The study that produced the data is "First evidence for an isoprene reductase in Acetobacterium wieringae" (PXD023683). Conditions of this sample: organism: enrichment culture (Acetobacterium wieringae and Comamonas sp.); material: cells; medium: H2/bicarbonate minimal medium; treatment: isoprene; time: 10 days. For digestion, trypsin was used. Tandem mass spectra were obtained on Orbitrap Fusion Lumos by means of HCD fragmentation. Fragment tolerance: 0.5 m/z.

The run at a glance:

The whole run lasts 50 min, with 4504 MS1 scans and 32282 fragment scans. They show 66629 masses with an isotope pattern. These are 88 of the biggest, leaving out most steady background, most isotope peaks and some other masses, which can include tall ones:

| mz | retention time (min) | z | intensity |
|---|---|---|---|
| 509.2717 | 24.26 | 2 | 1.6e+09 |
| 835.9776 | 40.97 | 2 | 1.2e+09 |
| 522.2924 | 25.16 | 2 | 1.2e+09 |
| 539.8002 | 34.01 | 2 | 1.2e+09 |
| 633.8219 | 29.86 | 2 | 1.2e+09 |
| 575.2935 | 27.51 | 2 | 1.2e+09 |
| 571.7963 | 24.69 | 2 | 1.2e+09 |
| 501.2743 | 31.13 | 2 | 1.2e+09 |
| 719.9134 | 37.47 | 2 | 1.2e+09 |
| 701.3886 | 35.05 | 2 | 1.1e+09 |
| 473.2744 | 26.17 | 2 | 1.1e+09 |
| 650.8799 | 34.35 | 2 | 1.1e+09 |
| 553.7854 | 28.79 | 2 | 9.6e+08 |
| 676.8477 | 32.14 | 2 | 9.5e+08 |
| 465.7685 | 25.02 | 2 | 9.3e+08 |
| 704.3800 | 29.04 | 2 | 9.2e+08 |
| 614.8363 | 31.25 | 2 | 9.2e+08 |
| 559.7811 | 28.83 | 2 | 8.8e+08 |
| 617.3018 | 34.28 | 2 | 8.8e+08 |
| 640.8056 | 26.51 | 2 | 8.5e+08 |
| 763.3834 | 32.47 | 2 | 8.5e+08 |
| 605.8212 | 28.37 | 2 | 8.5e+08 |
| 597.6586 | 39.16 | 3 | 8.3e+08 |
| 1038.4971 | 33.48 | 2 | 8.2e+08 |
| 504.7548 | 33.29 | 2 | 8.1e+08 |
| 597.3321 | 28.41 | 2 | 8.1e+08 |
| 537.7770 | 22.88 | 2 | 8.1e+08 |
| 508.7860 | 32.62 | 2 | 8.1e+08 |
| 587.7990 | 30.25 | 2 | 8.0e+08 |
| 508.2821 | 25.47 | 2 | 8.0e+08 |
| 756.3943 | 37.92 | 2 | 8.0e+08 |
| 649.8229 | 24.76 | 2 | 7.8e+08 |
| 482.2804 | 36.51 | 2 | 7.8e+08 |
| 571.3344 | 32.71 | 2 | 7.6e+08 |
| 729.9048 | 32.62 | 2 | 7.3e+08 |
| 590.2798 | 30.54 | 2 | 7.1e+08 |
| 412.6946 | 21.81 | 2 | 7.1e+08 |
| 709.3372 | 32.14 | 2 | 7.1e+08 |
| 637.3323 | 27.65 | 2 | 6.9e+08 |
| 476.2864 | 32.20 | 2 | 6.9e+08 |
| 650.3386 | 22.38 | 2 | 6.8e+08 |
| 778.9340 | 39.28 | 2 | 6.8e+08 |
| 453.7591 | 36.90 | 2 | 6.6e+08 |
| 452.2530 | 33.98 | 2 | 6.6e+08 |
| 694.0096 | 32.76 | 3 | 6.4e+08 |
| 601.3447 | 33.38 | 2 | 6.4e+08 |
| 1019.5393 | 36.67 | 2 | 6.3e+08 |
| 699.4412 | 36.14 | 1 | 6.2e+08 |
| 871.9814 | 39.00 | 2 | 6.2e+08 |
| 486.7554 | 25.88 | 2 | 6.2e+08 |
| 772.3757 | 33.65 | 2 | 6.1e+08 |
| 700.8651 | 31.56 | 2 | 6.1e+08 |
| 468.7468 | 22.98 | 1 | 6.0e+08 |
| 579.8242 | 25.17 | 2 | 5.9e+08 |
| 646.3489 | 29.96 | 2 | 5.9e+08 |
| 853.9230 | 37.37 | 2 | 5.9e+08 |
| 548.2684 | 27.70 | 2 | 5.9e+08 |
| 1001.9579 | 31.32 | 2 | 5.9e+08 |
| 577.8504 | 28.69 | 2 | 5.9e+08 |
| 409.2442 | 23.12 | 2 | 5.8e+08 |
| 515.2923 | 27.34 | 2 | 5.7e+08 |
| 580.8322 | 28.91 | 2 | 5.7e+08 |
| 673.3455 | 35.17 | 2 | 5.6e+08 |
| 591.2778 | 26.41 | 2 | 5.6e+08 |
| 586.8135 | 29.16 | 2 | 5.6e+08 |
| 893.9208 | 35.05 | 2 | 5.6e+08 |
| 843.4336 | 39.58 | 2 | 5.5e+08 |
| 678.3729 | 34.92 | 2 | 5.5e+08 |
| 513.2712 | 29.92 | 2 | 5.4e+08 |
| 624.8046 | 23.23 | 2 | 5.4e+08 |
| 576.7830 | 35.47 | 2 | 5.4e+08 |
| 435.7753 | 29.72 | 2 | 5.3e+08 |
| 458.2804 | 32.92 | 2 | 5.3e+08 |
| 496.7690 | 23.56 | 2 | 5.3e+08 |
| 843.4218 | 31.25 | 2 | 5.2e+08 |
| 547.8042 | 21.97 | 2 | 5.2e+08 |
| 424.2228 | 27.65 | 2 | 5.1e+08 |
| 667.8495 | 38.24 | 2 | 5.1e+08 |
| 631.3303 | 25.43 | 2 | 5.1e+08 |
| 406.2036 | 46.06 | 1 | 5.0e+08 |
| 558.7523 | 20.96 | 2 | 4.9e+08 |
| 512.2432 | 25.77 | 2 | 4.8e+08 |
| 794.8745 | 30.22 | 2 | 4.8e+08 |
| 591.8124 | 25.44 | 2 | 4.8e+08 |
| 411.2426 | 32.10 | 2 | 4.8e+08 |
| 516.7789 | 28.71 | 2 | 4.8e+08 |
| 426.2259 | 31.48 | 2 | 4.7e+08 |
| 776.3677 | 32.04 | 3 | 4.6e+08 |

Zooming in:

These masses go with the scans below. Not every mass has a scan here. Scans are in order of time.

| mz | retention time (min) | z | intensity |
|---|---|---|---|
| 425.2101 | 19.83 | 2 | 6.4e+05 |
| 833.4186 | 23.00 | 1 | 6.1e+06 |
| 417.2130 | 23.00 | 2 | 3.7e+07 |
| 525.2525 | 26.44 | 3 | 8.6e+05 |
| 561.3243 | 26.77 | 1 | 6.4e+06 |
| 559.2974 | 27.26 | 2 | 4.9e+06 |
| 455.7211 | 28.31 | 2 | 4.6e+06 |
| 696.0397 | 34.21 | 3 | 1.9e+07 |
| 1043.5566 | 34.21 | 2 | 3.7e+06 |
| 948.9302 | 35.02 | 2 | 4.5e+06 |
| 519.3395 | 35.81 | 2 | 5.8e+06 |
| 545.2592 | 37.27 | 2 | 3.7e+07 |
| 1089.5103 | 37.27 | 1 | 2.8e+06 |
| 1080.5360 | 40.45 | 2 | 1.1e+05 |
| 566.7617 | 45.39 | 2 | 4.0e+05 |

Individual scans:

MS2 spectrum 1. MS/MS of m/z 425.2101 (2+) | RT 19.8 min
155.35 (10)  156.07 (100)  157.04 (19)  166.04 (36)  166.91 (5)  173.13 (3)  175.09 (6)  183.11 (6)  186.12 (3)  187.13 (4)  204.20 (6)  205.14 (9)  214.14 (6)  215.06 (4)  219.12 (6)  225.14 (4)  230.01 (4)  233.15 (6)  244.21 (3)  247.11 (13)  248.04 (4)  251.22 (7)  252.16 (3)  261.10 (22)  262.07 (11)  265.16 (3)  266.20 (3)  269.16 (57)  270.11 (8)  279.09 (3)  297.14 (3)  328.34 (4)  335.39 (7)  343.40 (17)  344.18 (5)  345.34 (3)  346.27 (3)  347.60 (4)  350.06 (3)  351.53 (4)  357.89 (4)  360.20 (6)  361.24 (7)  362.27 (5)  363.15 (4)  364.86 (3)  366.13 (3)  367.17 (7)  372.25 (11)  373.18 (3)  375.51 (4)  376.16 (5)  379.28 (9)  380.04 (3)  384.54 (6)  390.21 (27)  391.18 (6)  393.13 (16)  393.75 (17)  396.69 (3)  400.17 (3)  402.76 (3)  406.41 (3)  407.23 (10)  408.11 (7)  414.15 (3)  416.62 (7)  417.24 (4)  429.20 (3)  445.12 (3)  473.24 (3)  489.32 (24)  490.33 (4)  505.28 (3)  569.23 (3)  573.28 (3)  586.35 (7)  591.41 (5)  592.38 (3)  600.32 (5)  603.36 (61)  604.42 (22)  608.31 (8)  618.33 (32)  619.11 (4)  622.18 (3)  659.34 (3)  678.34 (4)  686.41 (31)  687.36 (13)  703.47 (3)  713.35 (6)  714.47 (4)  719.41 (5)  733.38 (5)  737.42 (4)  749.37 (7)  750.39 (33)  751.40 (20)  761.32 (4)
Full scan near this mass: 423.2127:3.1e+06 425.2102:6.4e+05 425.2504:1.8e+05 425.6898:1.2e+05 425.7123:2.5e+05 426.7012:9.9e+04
Ions assigned: 603.36 [y6]; 750.39 [y7]; 390.21 [y4]; 489.32 [y5]; 261.10 [y3]; 604.42 [y6 isotope]; 751.40 [y7 isotope]; 247.11 [b2]; 372.25 [y4-H2O]; 586.35 [y6-NH3]; 361.24 [b3]; 219.12 [a2]; 391.18 [y4 isotope]; 204.20 [y2]; 733.38 [y7-NH3]; 490.33 [y5 isotope]
Best candidate: VM[Oxidation]NVEGGK
Confidence: confident, 99%

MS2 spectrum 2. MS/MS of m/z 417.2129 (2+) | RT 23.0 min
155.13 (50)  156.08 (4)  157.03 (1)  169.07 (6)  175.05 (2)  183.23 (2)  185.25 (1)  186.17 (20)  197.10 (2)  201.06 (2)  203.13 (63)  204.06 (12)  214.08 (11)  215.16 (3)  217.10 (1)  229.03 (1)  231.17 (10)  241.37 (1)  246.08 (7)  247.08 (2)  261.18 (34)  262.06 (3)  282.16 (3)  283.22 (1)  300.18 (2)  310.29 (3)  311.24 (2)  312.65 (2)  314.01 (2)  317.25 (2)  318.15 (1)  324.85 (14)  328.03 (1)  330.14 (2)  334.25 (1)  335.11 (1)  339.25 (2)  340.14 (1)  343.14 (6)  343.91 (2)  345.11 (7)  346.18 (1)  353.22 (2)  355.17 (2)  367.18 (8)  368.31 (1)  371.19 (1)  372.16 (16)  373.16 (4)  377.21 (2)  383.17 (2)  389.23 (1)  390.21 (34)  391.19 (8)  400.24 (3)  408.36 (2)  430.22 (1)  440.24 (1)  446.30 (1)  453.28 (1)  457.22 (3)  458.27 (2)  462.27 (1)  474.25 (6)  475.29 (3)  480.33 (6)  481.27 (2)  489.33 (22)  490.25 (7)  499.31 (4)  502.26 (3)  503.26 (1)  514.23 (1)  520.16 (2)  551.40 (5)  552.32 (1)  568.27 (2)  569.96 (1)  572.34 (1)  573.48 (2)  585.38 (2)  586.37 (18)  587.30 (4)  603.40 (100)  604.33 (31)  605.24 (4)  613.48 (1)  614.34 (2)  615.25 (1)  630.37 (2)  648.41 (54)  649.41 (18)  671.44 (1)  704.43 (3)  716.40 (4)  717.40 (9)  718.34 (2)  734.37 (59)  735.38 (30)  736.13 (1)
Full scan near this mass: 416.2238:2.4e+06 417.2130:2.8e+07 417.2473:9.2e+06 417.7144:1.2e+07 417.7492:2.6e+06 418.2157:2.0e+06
Relative to scan 1, the neutral mass is about 15.99 Da lighter. Recurring here: that scan's y3, y4, y5 and y6. Moved by the same mass: that scan's b2 to 231.17, b3 to 345.11, y7 to 734.37.
Ions assigned: 603.40 [y6]; 203.13 [a2]; 734.37 [y7]; 390.21 [y4]; 261.18 [y3]; 604.33 [y6 isotope]; 735.38 [y7 isotope]; 489.33 [y5]; 186.17 [y2-H2O]; 586.37 [y6-NH3]; 372.16 [y4-H2O]; 214.08 [b2-NH3]; 231.17 [b2]; 717.40 [y7-NH3]; 391.19 [y4 isotope]; 345.11 [b3]; 490.25 [y5 isotope]; 587.30 [y6-NH3 isotope]; 716.40 [y7-H2O]; 630.37 [b6]; 585.38 [y6-H2O]; 718.34 [y7-NH3 isotope]
Best candidate: VMNVEGGK
Confidence: confident, 99%

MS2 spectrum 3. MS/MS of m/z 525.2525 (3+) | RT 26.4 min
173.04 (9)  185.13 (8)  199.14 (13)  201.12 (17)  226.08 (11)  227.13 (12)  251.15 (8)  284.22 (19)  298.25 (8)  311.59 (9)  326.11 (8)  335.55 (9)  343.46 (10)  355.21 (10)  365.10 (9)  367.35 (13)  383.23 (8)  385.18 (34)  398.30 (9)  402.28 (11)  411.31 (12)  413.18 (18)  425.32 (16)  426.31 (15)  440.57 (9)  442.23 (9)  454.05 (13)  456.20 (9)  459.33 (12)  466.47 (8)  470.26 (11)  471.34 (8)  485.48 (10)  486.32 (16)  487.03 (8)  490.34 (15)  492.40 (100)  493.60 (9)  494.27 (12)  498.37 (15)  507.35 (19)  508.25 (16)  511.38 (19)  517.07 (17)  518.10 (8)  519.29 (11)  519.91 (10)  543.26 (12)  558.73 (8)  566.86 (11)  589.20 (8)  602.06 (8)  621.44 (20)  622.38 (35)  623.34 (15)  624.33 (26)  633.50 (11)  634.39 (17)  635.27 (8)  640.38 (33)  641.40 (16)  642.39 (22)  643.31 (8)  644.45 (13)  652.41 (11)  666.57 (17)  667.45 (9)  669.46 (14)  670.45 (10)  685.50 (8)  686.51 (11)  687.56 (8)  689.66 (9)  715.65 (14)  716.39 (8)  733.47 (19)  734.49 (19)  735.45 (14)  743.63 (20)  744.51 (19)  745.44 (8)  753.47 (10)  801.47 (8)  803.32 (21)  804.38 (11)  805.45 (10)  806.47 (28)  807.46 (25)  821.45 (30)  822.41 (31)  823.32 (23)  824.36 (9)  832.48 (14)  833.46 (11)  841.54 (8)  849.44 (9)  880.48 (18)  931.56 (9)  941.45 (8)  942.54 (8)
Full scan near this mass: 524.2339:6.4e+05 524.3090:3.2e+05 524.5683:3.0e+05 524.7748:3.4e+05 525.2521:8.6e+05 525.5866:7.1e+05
Ions assigned: 622.38 [y5-H2O]; 640.38 [y5]; 821.45 [b8]; 621.44 [y10++]; 284.22 [y2]; 511.38 [y4]; 641.40 [y5 isotope]; 715.65 [y12++]; 411.31 [b8++]; 470.26 [b5]; 753.47 [y6]; 716.39 [b7-H2O]; 185.13 [b3-NH3]; 589.20 [b11++]
Best candidate: SGGMHYTSIENIHK
Confidence: confident, 99%

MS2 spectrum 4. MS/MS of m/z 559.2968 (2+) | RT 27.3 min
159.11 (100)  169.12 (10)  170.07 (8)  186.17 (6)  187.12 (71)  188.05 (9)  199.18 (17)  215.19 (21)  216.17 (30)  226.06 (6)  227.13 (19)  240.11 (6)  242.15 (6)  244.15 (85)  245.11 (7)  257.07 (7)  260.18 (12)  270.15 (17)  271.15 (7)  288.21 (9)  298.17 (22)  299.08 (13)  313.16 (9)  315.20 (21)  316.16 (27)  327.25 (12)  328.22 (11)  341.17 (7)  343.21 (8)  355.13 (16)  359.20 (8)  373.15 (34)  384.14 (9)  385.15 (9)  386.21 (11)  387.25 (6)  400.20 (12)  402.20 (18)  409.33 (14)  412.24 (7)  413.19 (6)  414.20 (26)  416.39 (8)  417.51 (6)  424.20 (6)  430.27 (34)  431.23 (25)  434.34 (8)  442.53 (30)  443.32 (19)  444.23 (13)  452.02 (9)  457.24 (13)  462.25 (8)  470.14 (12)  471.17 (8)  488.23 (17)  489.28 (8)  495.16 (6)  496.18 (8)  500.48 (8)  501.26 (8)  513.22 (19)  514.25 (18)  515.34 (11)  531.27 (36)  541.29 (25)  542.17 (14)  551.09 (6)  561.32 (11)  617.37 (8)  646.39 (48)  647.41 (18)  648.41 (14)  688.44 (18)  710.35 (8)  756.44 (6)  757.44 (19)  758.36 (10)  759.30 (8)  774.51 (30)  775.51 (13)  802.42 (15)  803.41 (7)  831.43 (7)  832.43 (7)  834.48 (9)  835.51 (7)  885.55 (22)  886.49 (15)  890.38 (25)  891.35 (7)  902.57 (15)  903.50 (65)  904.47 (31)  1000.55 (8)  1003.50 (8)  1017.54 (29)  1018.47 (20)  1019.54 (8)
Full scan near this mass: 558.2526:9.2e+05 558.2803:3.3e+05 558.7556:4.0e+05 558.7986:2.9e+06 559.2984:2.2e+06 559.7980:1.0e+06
Ions assigned: 187.12 [a2]; 903.50 [y8]; 430.27 [b4]; 904.47 [y8 isotope]; 316.16 [b3]; 298.17 [b3-H2O]; 215.19 [b2]; 402.20 [a4 or y7++]; 688.44 [y6]; 270.15 [y2-H2O]; 488.23 [y4]; 802.42 [y7]; 288.21 [y2 or a3]; 501.26 [b5]; 617.37 [y5]; 359.20 [y3]; 489.28 [y4 isotope]; 412.24 [b4-H2O]; 341.17 [y3-H2O]; 803.41 [y7 isotope]
Best candidate: TITNAEEAIR
Confidence: confident, 98%

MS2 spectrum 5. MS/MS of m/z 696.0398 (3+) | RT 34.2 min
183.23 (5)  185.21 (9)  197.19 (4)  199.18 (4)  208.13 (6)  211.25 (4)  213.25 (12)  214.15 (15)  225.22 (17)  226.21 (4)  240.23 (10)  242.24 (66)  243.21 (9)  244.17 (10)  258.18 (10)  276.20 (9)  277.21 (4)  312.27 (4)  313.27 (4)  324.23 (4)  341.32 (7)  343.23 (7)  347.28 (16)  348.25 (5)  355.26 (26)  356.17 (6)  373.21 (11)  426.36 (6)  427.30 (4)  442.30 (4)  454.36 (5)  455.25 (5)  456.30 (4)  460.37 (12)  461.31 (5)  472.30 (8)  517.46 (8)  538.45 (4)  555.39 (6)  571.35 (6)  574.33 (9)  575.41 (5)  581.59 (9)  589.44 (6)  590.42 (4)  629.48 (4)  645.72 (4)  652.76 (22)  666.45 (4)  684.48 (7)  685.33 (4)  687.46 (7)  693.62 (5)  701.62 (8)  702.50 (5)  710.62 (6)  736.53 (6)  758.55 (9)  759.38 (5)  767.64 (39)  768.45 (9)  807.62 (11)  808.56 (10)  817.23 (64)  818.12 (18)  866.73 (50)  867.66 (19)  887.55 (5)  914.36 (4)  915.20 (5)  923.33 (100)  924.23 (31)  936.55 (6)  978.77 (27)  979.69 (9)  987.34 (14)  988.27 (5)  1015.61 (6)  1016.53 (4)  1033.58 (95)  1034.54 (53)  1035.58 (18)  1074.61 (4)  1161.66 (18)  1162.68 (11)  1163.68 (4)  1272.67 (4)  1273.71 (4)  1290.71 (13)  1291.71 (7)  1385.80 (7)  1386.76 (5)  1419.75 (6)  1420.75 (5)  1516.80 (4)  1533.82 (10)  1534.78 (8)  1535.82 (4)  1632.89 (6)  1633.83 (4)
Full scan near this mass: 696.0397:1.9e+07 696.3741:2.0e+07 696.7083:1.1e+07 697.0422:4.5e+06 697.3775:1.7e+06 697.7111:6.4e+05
Ions assigned: 923.33 [y16++]; 1033.58 [y9]; 242.24 [b2]; 817.23 [y14++]; 1034.54 [y9 isotope]; 866.73 [y15++]; 767.64 [y13++]; 355.26 [b3]; 1161.66 [y10]; 225.22 [b2-NH3]; 347.28 [y3]; 214.15 [a2]; 987.34 [y17++]; 1290.71 [y11]; 460.37 [y4]; 1162.68 [y10 isotope]; 807.62 [y7]; 1533.82 [y13]; 258.18 [y2-H2O]; 276.20 [y2]; 581.59 [y10++]; 758.55 [y13-H2O++]; 1534.78 [y13 isotope]; 517.46 [y9++]; 1291.71 [y11 isotope]; 1419.75 [y12]; 356.17 [b3 isotope]; 589.44 [y5]; 426.36 [a4]; 1632.89 [y14]; 936.55 [y8]; 1015.61 [y9-H2O]; 710.62 [y12++]; 571.35 [y5-H2O]; 736.53 [y6]; 454.36 [b4]; 1420.75 [y12 isotope]; 461.31 [y4 isotope]; 1272.67 [y11-H2O]; 1633.83 [y14 isotope]; 442.30 [y4-H2O]; 1516.80 [y13-NH3]
Best candidate: IQLVVNEEKPEAFEIAEK
Confidence: confident, 99%

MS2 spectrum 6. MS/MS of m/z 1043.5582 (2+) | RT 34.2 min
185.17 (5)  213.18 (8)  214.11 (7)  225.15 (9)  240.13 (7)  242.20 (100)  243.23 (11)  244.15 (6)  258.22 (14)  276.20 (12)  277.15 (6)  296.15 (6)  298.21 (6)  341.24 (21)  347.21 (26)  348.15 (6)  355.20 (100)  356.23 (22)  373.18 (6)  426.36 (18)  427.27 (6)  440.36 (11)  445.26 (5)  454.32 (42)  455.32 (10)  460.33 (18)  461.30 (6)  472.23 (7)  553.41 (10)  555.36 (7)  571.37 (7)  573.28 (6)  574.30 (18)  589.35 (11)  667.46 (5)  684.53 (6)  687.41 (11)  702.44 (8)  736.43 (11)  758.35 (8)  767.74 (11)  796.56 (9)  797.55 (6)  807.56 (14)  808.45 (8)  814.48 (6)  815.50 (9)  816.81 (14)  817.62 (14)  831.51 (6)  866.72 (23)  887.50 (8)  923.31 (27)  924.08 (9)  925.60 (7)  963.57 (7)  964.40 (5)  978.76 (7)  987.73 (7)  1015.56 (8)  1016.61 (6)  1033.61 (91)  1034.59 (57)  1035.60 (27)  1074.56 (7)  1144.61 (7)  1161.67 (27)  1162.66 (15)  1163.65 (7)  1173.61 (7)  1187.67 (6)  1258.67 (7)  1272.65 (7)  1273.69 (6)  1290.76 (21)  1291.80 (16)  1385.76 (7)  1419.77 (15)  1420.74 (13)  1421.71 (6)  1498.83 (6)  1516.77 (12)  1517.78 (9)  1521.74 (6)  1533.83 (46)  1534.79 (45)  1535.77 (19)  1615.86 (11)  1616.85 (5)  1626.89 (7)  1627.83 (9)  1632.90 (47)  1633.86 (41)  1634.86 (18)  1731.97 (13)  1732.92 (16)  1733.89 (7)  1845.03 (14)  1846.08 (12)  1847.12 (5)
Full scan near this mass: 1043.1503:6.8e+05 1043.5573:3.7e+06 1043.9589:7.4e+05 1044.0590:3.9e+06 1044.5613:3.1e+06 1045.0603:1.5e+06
The same neutral mass as scan 5, in a different charge state and at about the same time. Shared peaks include scan 5's y10, y11, y12, y13, y13++, y14, y15++ and y16++.
Ions assigned: 242.20 [b2]; 355.20 [b3]; 1033.61 [y9]; 1632.90 [y14]; 1533.83 [y13]; 1534.79 [y13 isotope]; 454.32 [b4]; 1633.86 [y14 isotope]; 1161.67 [y10]; 923.31 [y16++]; 347.21 [y3]; 866.72 [y15++]; 356.23 [b3 isotope]; 1290.76 [y11]; 460.33 [y4]; 426.36 [a4]; 1291.80 [y11 isotope]; 1732.92 [y15 isotope]; 1162.66 [y10 isotope]; 1419.77 [y12]; 807.56 [y7]; 258.22 [y2-H2O]; 1845.03 [y16]; 1731.97 [y15]; 1420.74 [y12 isotope]; 276.20 [y2]; 1846.08 [y16 isotope]; 1516.77 [y13-NH3]; 589.35 [y5]; 736.43 [y6]; 1615.86 [y14-NH3]; 767.74 [y13++]; 455.32 [b4 isotope]; 553.41 [b5]; 225.15 [b2-NH3]; 796.56 [b7]; 1517.78 [y13-NH3 isotope]; 808.45 [y7 isotope]; 1015.56 [y9-H2O]; 1144.61 [y10-NH3]; 1272.65 [y11-H2O]; 1626.89 [b14]; 925.60 [b8]; 571.37 [y5-H2O]; 461.30 [y4 isotope]; 797.55 [b7 isotope]; 1616.85 [y14-NH3 isotope]; 667.46 [b6]
Best candidate: IQLVVNEEKPEAFEIAEK
Confidence: confident, 99%

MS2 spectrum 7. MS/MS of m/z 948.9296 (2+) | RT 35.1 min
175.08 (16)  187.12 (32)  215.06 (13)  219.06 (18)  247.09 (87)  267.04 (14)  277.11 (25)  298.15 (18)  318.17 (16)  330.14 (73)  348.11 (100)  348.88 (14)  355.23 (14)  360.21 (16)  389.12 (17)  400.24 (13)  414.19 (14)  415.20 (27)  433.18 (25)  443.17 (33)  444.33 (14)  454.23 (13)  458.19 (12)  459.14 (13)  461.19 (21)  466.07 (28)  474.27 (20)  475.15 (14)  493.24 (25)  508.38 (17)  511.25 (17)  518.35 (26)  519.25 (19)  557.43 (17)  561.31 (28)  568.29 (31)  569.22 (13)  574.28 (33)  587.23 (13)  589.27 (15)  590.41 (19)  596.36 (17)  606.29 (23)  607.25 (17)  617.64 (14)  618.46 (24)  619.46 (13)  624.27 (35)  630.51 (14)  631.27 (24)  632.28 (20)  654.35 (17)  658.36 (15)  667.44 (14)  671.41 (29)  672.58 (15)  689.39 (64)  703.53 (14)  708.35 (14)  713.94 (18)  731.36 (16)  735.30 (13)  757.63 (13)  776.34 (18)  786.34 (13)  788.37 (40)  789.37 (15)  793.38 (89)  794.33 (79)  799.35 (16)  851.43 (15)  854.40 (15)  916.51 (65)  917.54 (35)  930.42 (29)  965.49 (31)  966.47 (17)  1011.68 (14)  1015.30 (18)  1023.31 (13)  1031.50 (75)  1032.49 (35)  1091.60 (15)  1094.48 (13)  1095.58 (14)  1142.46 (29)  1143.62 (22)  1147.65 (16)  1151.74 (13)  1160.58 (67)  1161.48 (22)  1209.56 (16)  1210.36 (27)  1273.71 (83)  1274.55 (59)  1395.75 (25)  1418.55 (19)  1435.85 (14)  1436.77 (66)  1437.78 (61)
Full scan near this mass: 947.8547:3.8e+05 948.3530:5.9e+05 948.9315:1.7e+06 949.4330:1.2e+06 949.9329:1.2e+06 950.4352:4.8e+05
Ions assigned: 348.11 [b3]; 247.09 [b2]; 1273.71 [y11]; 1031.50 [y9]; 330.14 [b3-H2O]; 1160.58 [y10]; 1436.77 [y12]; 916.51 [y8]; 689.39 [y5]; 1437.78 [y12 isotope]; 1274.55 [y11 isotope]; 788.37 [y6]; 1032.49 [y9 isotope]; 624.27 [b5]; 917.54 [y8 isotope]; 574.28 [y4]; 443.17 [b4-H2O]; 433.18 [a4]; 606.29 [b5-H2O]; 1161.48 [y10 isotope]; 461.19 [b4]; 219.06 [a2]; 596.36 [a5]; 789.37 [y6 isotope]; 1091.60 [b10-H2O]
Best candidate: MDTIYLEN[Deamidated]GAVDTYYK
Confidence: probable, 95%

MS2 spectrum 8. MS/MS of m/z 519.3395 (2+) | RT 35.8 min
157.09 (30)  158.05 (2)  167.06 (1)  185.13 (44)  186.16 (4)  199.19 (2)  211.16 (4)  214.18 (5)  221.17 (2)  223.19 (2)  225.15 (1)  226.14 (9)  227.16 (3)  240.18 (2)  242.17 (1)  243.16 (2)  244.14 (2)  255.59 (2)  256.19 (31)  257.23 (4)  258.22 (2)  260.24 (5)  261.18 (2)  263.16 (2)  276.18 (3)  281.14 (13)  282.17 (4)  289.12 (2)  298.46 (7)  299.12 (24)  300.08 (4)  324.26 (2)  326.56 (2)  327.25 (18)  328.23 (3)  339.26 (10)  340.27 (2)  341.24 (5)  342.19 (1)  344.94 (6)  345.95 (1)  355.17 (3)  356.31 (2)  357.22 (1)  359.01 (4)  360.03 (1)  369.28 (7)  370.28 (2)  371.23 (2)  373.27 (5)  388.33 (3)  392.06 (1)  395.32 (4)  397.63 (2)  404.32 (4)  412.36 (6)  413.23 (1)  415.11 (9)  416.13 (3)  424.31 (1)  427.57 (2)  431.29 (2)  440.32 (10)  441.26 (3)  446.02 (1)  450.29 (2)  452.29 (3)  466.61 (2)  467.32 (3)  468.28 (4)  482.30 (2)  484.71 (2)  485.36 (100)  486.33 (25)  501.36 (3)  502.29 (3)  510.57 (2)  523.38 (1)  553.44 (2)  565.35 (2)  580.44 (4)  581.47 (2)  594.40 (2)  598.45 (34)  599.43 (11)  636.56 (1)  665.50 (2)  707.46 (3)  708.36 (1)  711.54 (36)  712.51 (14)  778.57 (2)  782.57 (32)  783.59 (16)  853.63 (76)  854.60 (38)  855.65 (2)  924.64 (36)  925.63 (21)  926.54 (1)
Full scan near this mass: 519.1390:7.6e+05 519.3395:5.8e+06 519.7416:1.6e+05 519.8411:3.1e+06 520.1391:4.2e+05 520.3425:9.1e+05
Ions assigned: 485.36 [y4]; 853.63 [y8]; 185.13 [b2]; 854.60 [y8 isotope]; 924.64 [y9]; 711.54 [y6]; 598.45 [y5]; 782.57 [y7]; 256.19 [b3]; 157.09 [a2]; 486.33 [y4 isotope]; 925.63 [y9 isotope]; 327.25 [b4]; 783.59 [y7 isotope]; 712.51 [y6 isotope]; 599.43 [y5 isotope]; 440.32 [b5]; 412.36 [a5]; 260.24 [y2]; 468.28 [y4-NH3]; 580.44 [y5-H2O]; 467.32 [y4-H2O]; 388.33 [y3]; 441.26 [b5 isotope]; 581.47 [y5-H2O isotope]
Best candidate: IAAALLPQLK
Confidence: confident, 99%

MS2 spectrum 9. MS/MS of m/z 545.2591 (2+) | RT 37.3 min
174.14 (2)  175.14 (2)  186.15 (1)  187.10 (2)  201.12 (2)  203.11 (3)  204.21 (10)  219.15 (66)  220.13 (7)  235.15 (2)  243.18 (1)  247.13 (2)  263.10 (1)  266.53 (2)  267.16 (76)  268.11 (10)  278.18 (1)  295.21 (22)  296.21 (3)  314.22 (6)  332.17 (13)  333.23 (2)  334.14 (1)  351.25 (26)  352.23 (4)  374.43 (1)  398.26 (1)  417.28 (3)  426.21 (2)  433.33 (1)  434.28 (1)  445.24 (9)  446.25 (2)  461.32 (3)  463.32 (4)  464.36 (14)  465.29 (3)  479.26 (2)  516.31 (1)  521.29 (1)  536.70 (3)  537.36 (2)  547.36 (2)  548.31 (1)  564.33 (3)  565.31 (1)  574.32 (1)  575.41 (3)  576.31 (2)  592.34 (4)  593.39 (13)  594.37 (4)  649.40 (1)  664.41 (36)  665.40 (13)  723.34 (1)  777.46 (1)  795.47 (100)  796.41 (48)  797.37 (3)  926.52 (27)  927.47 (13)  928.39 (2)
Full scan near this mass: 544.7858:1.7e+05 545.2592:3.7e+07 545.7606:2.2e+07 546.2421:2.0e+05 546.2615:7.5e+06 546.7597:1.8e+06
Ions assigned: 795.47 [y7]; 267.16 [a2]; 796.41 [y7 isotope]; 664.41 [y6]; 926.52 [y8]; 351.25 [y3]; 295.21 [b2]; 464.36 [y4]; 593.39 [y5]; 927.47 [y8 isotope]; 665.40 [y6 isotope]; 204.21 [y2]; 352.23 [y3 isotope]; 594.37 [y5 isotope]; 465.29 [y4 isotope]; 575.41 [y5-H2O]; 479.26 [b4-H2O]
Best candidate: YMMAELFGK
Confidence: confident, 99%

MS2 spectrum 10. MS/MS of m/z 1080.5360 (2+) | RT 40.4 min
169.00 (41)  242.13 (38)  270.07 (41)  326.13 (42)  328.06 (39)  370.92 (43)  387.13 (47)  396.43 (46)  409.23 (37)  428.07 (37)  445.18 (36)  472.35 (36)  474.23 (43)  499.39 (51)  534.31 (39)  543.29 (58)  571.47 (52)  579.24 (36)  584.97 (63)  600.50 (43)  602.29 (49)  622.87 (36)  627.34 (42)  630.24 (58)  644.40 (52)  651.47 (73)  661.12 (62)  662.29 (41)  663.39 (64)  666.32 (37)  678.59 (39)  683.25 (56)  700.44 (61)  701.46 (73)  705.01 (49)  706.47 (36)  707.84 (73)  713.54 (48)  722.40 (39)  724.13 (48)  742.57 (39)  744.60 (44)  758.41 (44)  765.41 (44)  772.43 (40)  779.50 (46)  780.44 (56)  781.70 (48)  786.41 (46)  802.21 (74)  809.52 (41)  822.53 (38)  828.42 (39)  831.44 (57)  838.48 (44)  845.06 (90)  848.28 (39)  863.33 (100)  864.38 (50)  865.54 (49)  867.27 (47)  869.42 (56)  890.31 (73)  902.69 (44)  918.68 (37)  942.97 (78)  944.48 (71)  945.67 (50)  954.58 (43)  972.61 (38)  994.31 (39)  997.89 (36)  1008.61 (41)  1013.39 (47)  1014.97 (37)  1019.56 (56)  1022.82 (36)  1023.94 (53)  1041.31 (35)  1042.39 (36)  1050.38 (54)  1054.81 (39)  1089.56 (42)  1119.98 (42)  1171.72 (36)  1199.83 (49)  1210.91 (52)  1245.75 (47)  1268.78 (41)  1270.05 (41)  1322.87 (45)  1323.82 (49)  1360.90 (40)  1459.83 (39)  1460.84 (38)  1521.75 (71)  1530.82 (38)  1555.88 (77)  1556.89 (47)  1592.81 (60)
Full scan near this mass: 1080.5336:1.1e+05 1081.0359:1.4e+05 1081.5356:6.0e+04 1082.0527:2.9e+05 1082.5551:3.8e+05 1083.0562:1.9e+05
Ions assigned: 863.33 [y8]; 701.46 [b7]; 663.39 [y6]; 630.24 [b6]; 864.38 [y8 isotope]; 1245.75 [y12]; 1089.56 [y10]; 1360.90 [y13]; 1459.83 [y14]; 822.53 [y16++]; 1460.84 [y14 isotope]; 1530.82 [y15]
Best candidate: DASDQIAVDGVLISLDGTENK
Confidence: confident, 99%

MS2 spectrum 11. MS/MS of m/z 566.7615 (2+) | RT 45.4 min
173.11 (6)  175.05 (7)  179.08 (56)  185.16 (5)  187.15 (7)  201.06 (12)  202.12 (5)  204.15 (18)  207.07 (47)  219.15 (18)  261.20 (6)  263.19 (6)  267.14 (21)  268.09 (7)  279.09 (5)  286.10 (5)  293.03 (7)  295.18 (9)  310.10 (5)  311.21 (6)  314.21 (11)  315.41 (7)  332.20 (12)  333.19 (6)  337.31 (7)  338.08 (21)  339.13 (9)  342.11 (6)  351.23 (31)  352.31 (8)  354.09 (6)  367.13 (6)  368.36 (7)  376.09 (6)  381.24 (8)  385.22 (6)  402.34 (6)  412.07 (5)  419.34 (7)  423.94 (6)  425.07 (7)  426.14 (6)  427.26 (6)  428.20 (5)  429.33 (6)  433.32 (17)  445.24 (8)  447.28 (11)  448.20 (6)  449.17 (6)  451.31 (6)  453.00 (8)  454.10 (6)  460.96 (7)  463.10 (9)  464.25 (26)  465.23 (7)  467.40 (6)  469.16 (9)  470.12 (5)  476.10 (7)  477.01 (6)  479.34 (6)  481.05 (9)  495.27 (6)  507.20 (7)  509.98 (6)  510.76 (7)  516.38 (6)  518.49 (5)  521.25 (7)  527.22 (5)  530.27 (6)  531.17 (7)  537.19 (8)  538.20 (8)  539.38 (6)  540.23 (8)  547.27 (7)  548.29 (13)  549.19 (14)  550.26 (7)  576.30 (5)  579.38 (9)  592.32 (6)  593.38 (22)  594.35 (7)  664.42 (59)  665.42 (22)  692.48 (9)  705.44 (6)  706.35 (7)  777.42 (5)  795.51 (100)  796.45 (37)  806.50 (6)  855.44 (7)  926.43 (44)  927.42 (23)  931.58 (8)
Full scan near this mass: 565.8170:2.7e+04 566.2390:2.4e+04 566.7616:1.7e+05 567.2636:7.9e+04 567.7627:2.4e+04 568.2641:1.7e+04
Compared with scan 9, the neutral mass is about 43.00 Da heavier. Recurring here: scan 9's y2, y3, y4, y5, y6, y7 and y8. Moved by the same mass: that scan's b2 to 338.08.
Ions assigned: 795.51 [y7]; 664.42 [y6]; 179.08 [a1]; 207.07 [b1]; 926.43 [y8]; 796.45 [y7 isotope]; 351.23 [y3]; 464.25 [y4]; 927.42 [y8 isotope]; 665.42 [y6 isotope]; 593.38 [y5]; 338.08 [b2]; 204.15 [y2]; 447.28 [y4-NH3]; 469.16 [b3]; 540.23 [b4]; 352.31 [y3 isotope]; 465.23 [y4 isotope]; 187.15 [y2-NH3]; 594.35 [y5 isotope]; 310.10 [a2]; 777.42 [y7-H2O]; 576.30 [y5-NH3]
Best candidate: [Carbamyl]-YMMAELFGK
Confidence: likely, 80%
Runners-up: other (unlikely, 20%)

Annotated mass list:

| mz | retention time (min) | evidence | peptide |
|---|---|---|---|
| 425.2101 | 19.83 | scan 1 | VM[Oxidation]NVEGGK |
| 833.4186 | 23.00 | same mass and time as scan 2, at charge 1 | VMNVEGGK |
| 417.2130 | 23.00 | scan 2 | VMNVEGGK |
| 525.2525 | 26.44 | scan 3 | SGGMHYTSIENIHK |
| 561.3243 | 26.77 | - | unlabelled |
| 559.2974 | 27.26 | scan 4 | TITNAEEAIR |
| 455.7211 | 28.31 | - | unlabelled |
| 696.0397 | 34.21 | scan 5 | IQLVVNEEKPEAFEIAEK |
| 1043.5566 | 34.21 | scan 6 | IQLVVNEEKPEAFEIAEK |
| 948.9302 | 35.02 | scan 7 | MDTIYLEN[Deamidated]GAVDTYYK |
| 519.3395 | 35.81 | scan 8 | IAAALLPQLK |
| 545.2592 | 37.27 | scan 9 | YMMAELFGK |
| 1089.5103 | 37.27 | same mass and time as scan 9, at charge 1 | YMMAELFGK |
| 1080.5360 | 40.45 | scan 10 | DASDQIAVDGVLISLDGTENK |
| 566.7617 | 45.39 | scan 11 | [Carbamyl]-YMMAELFGK (uncertain) |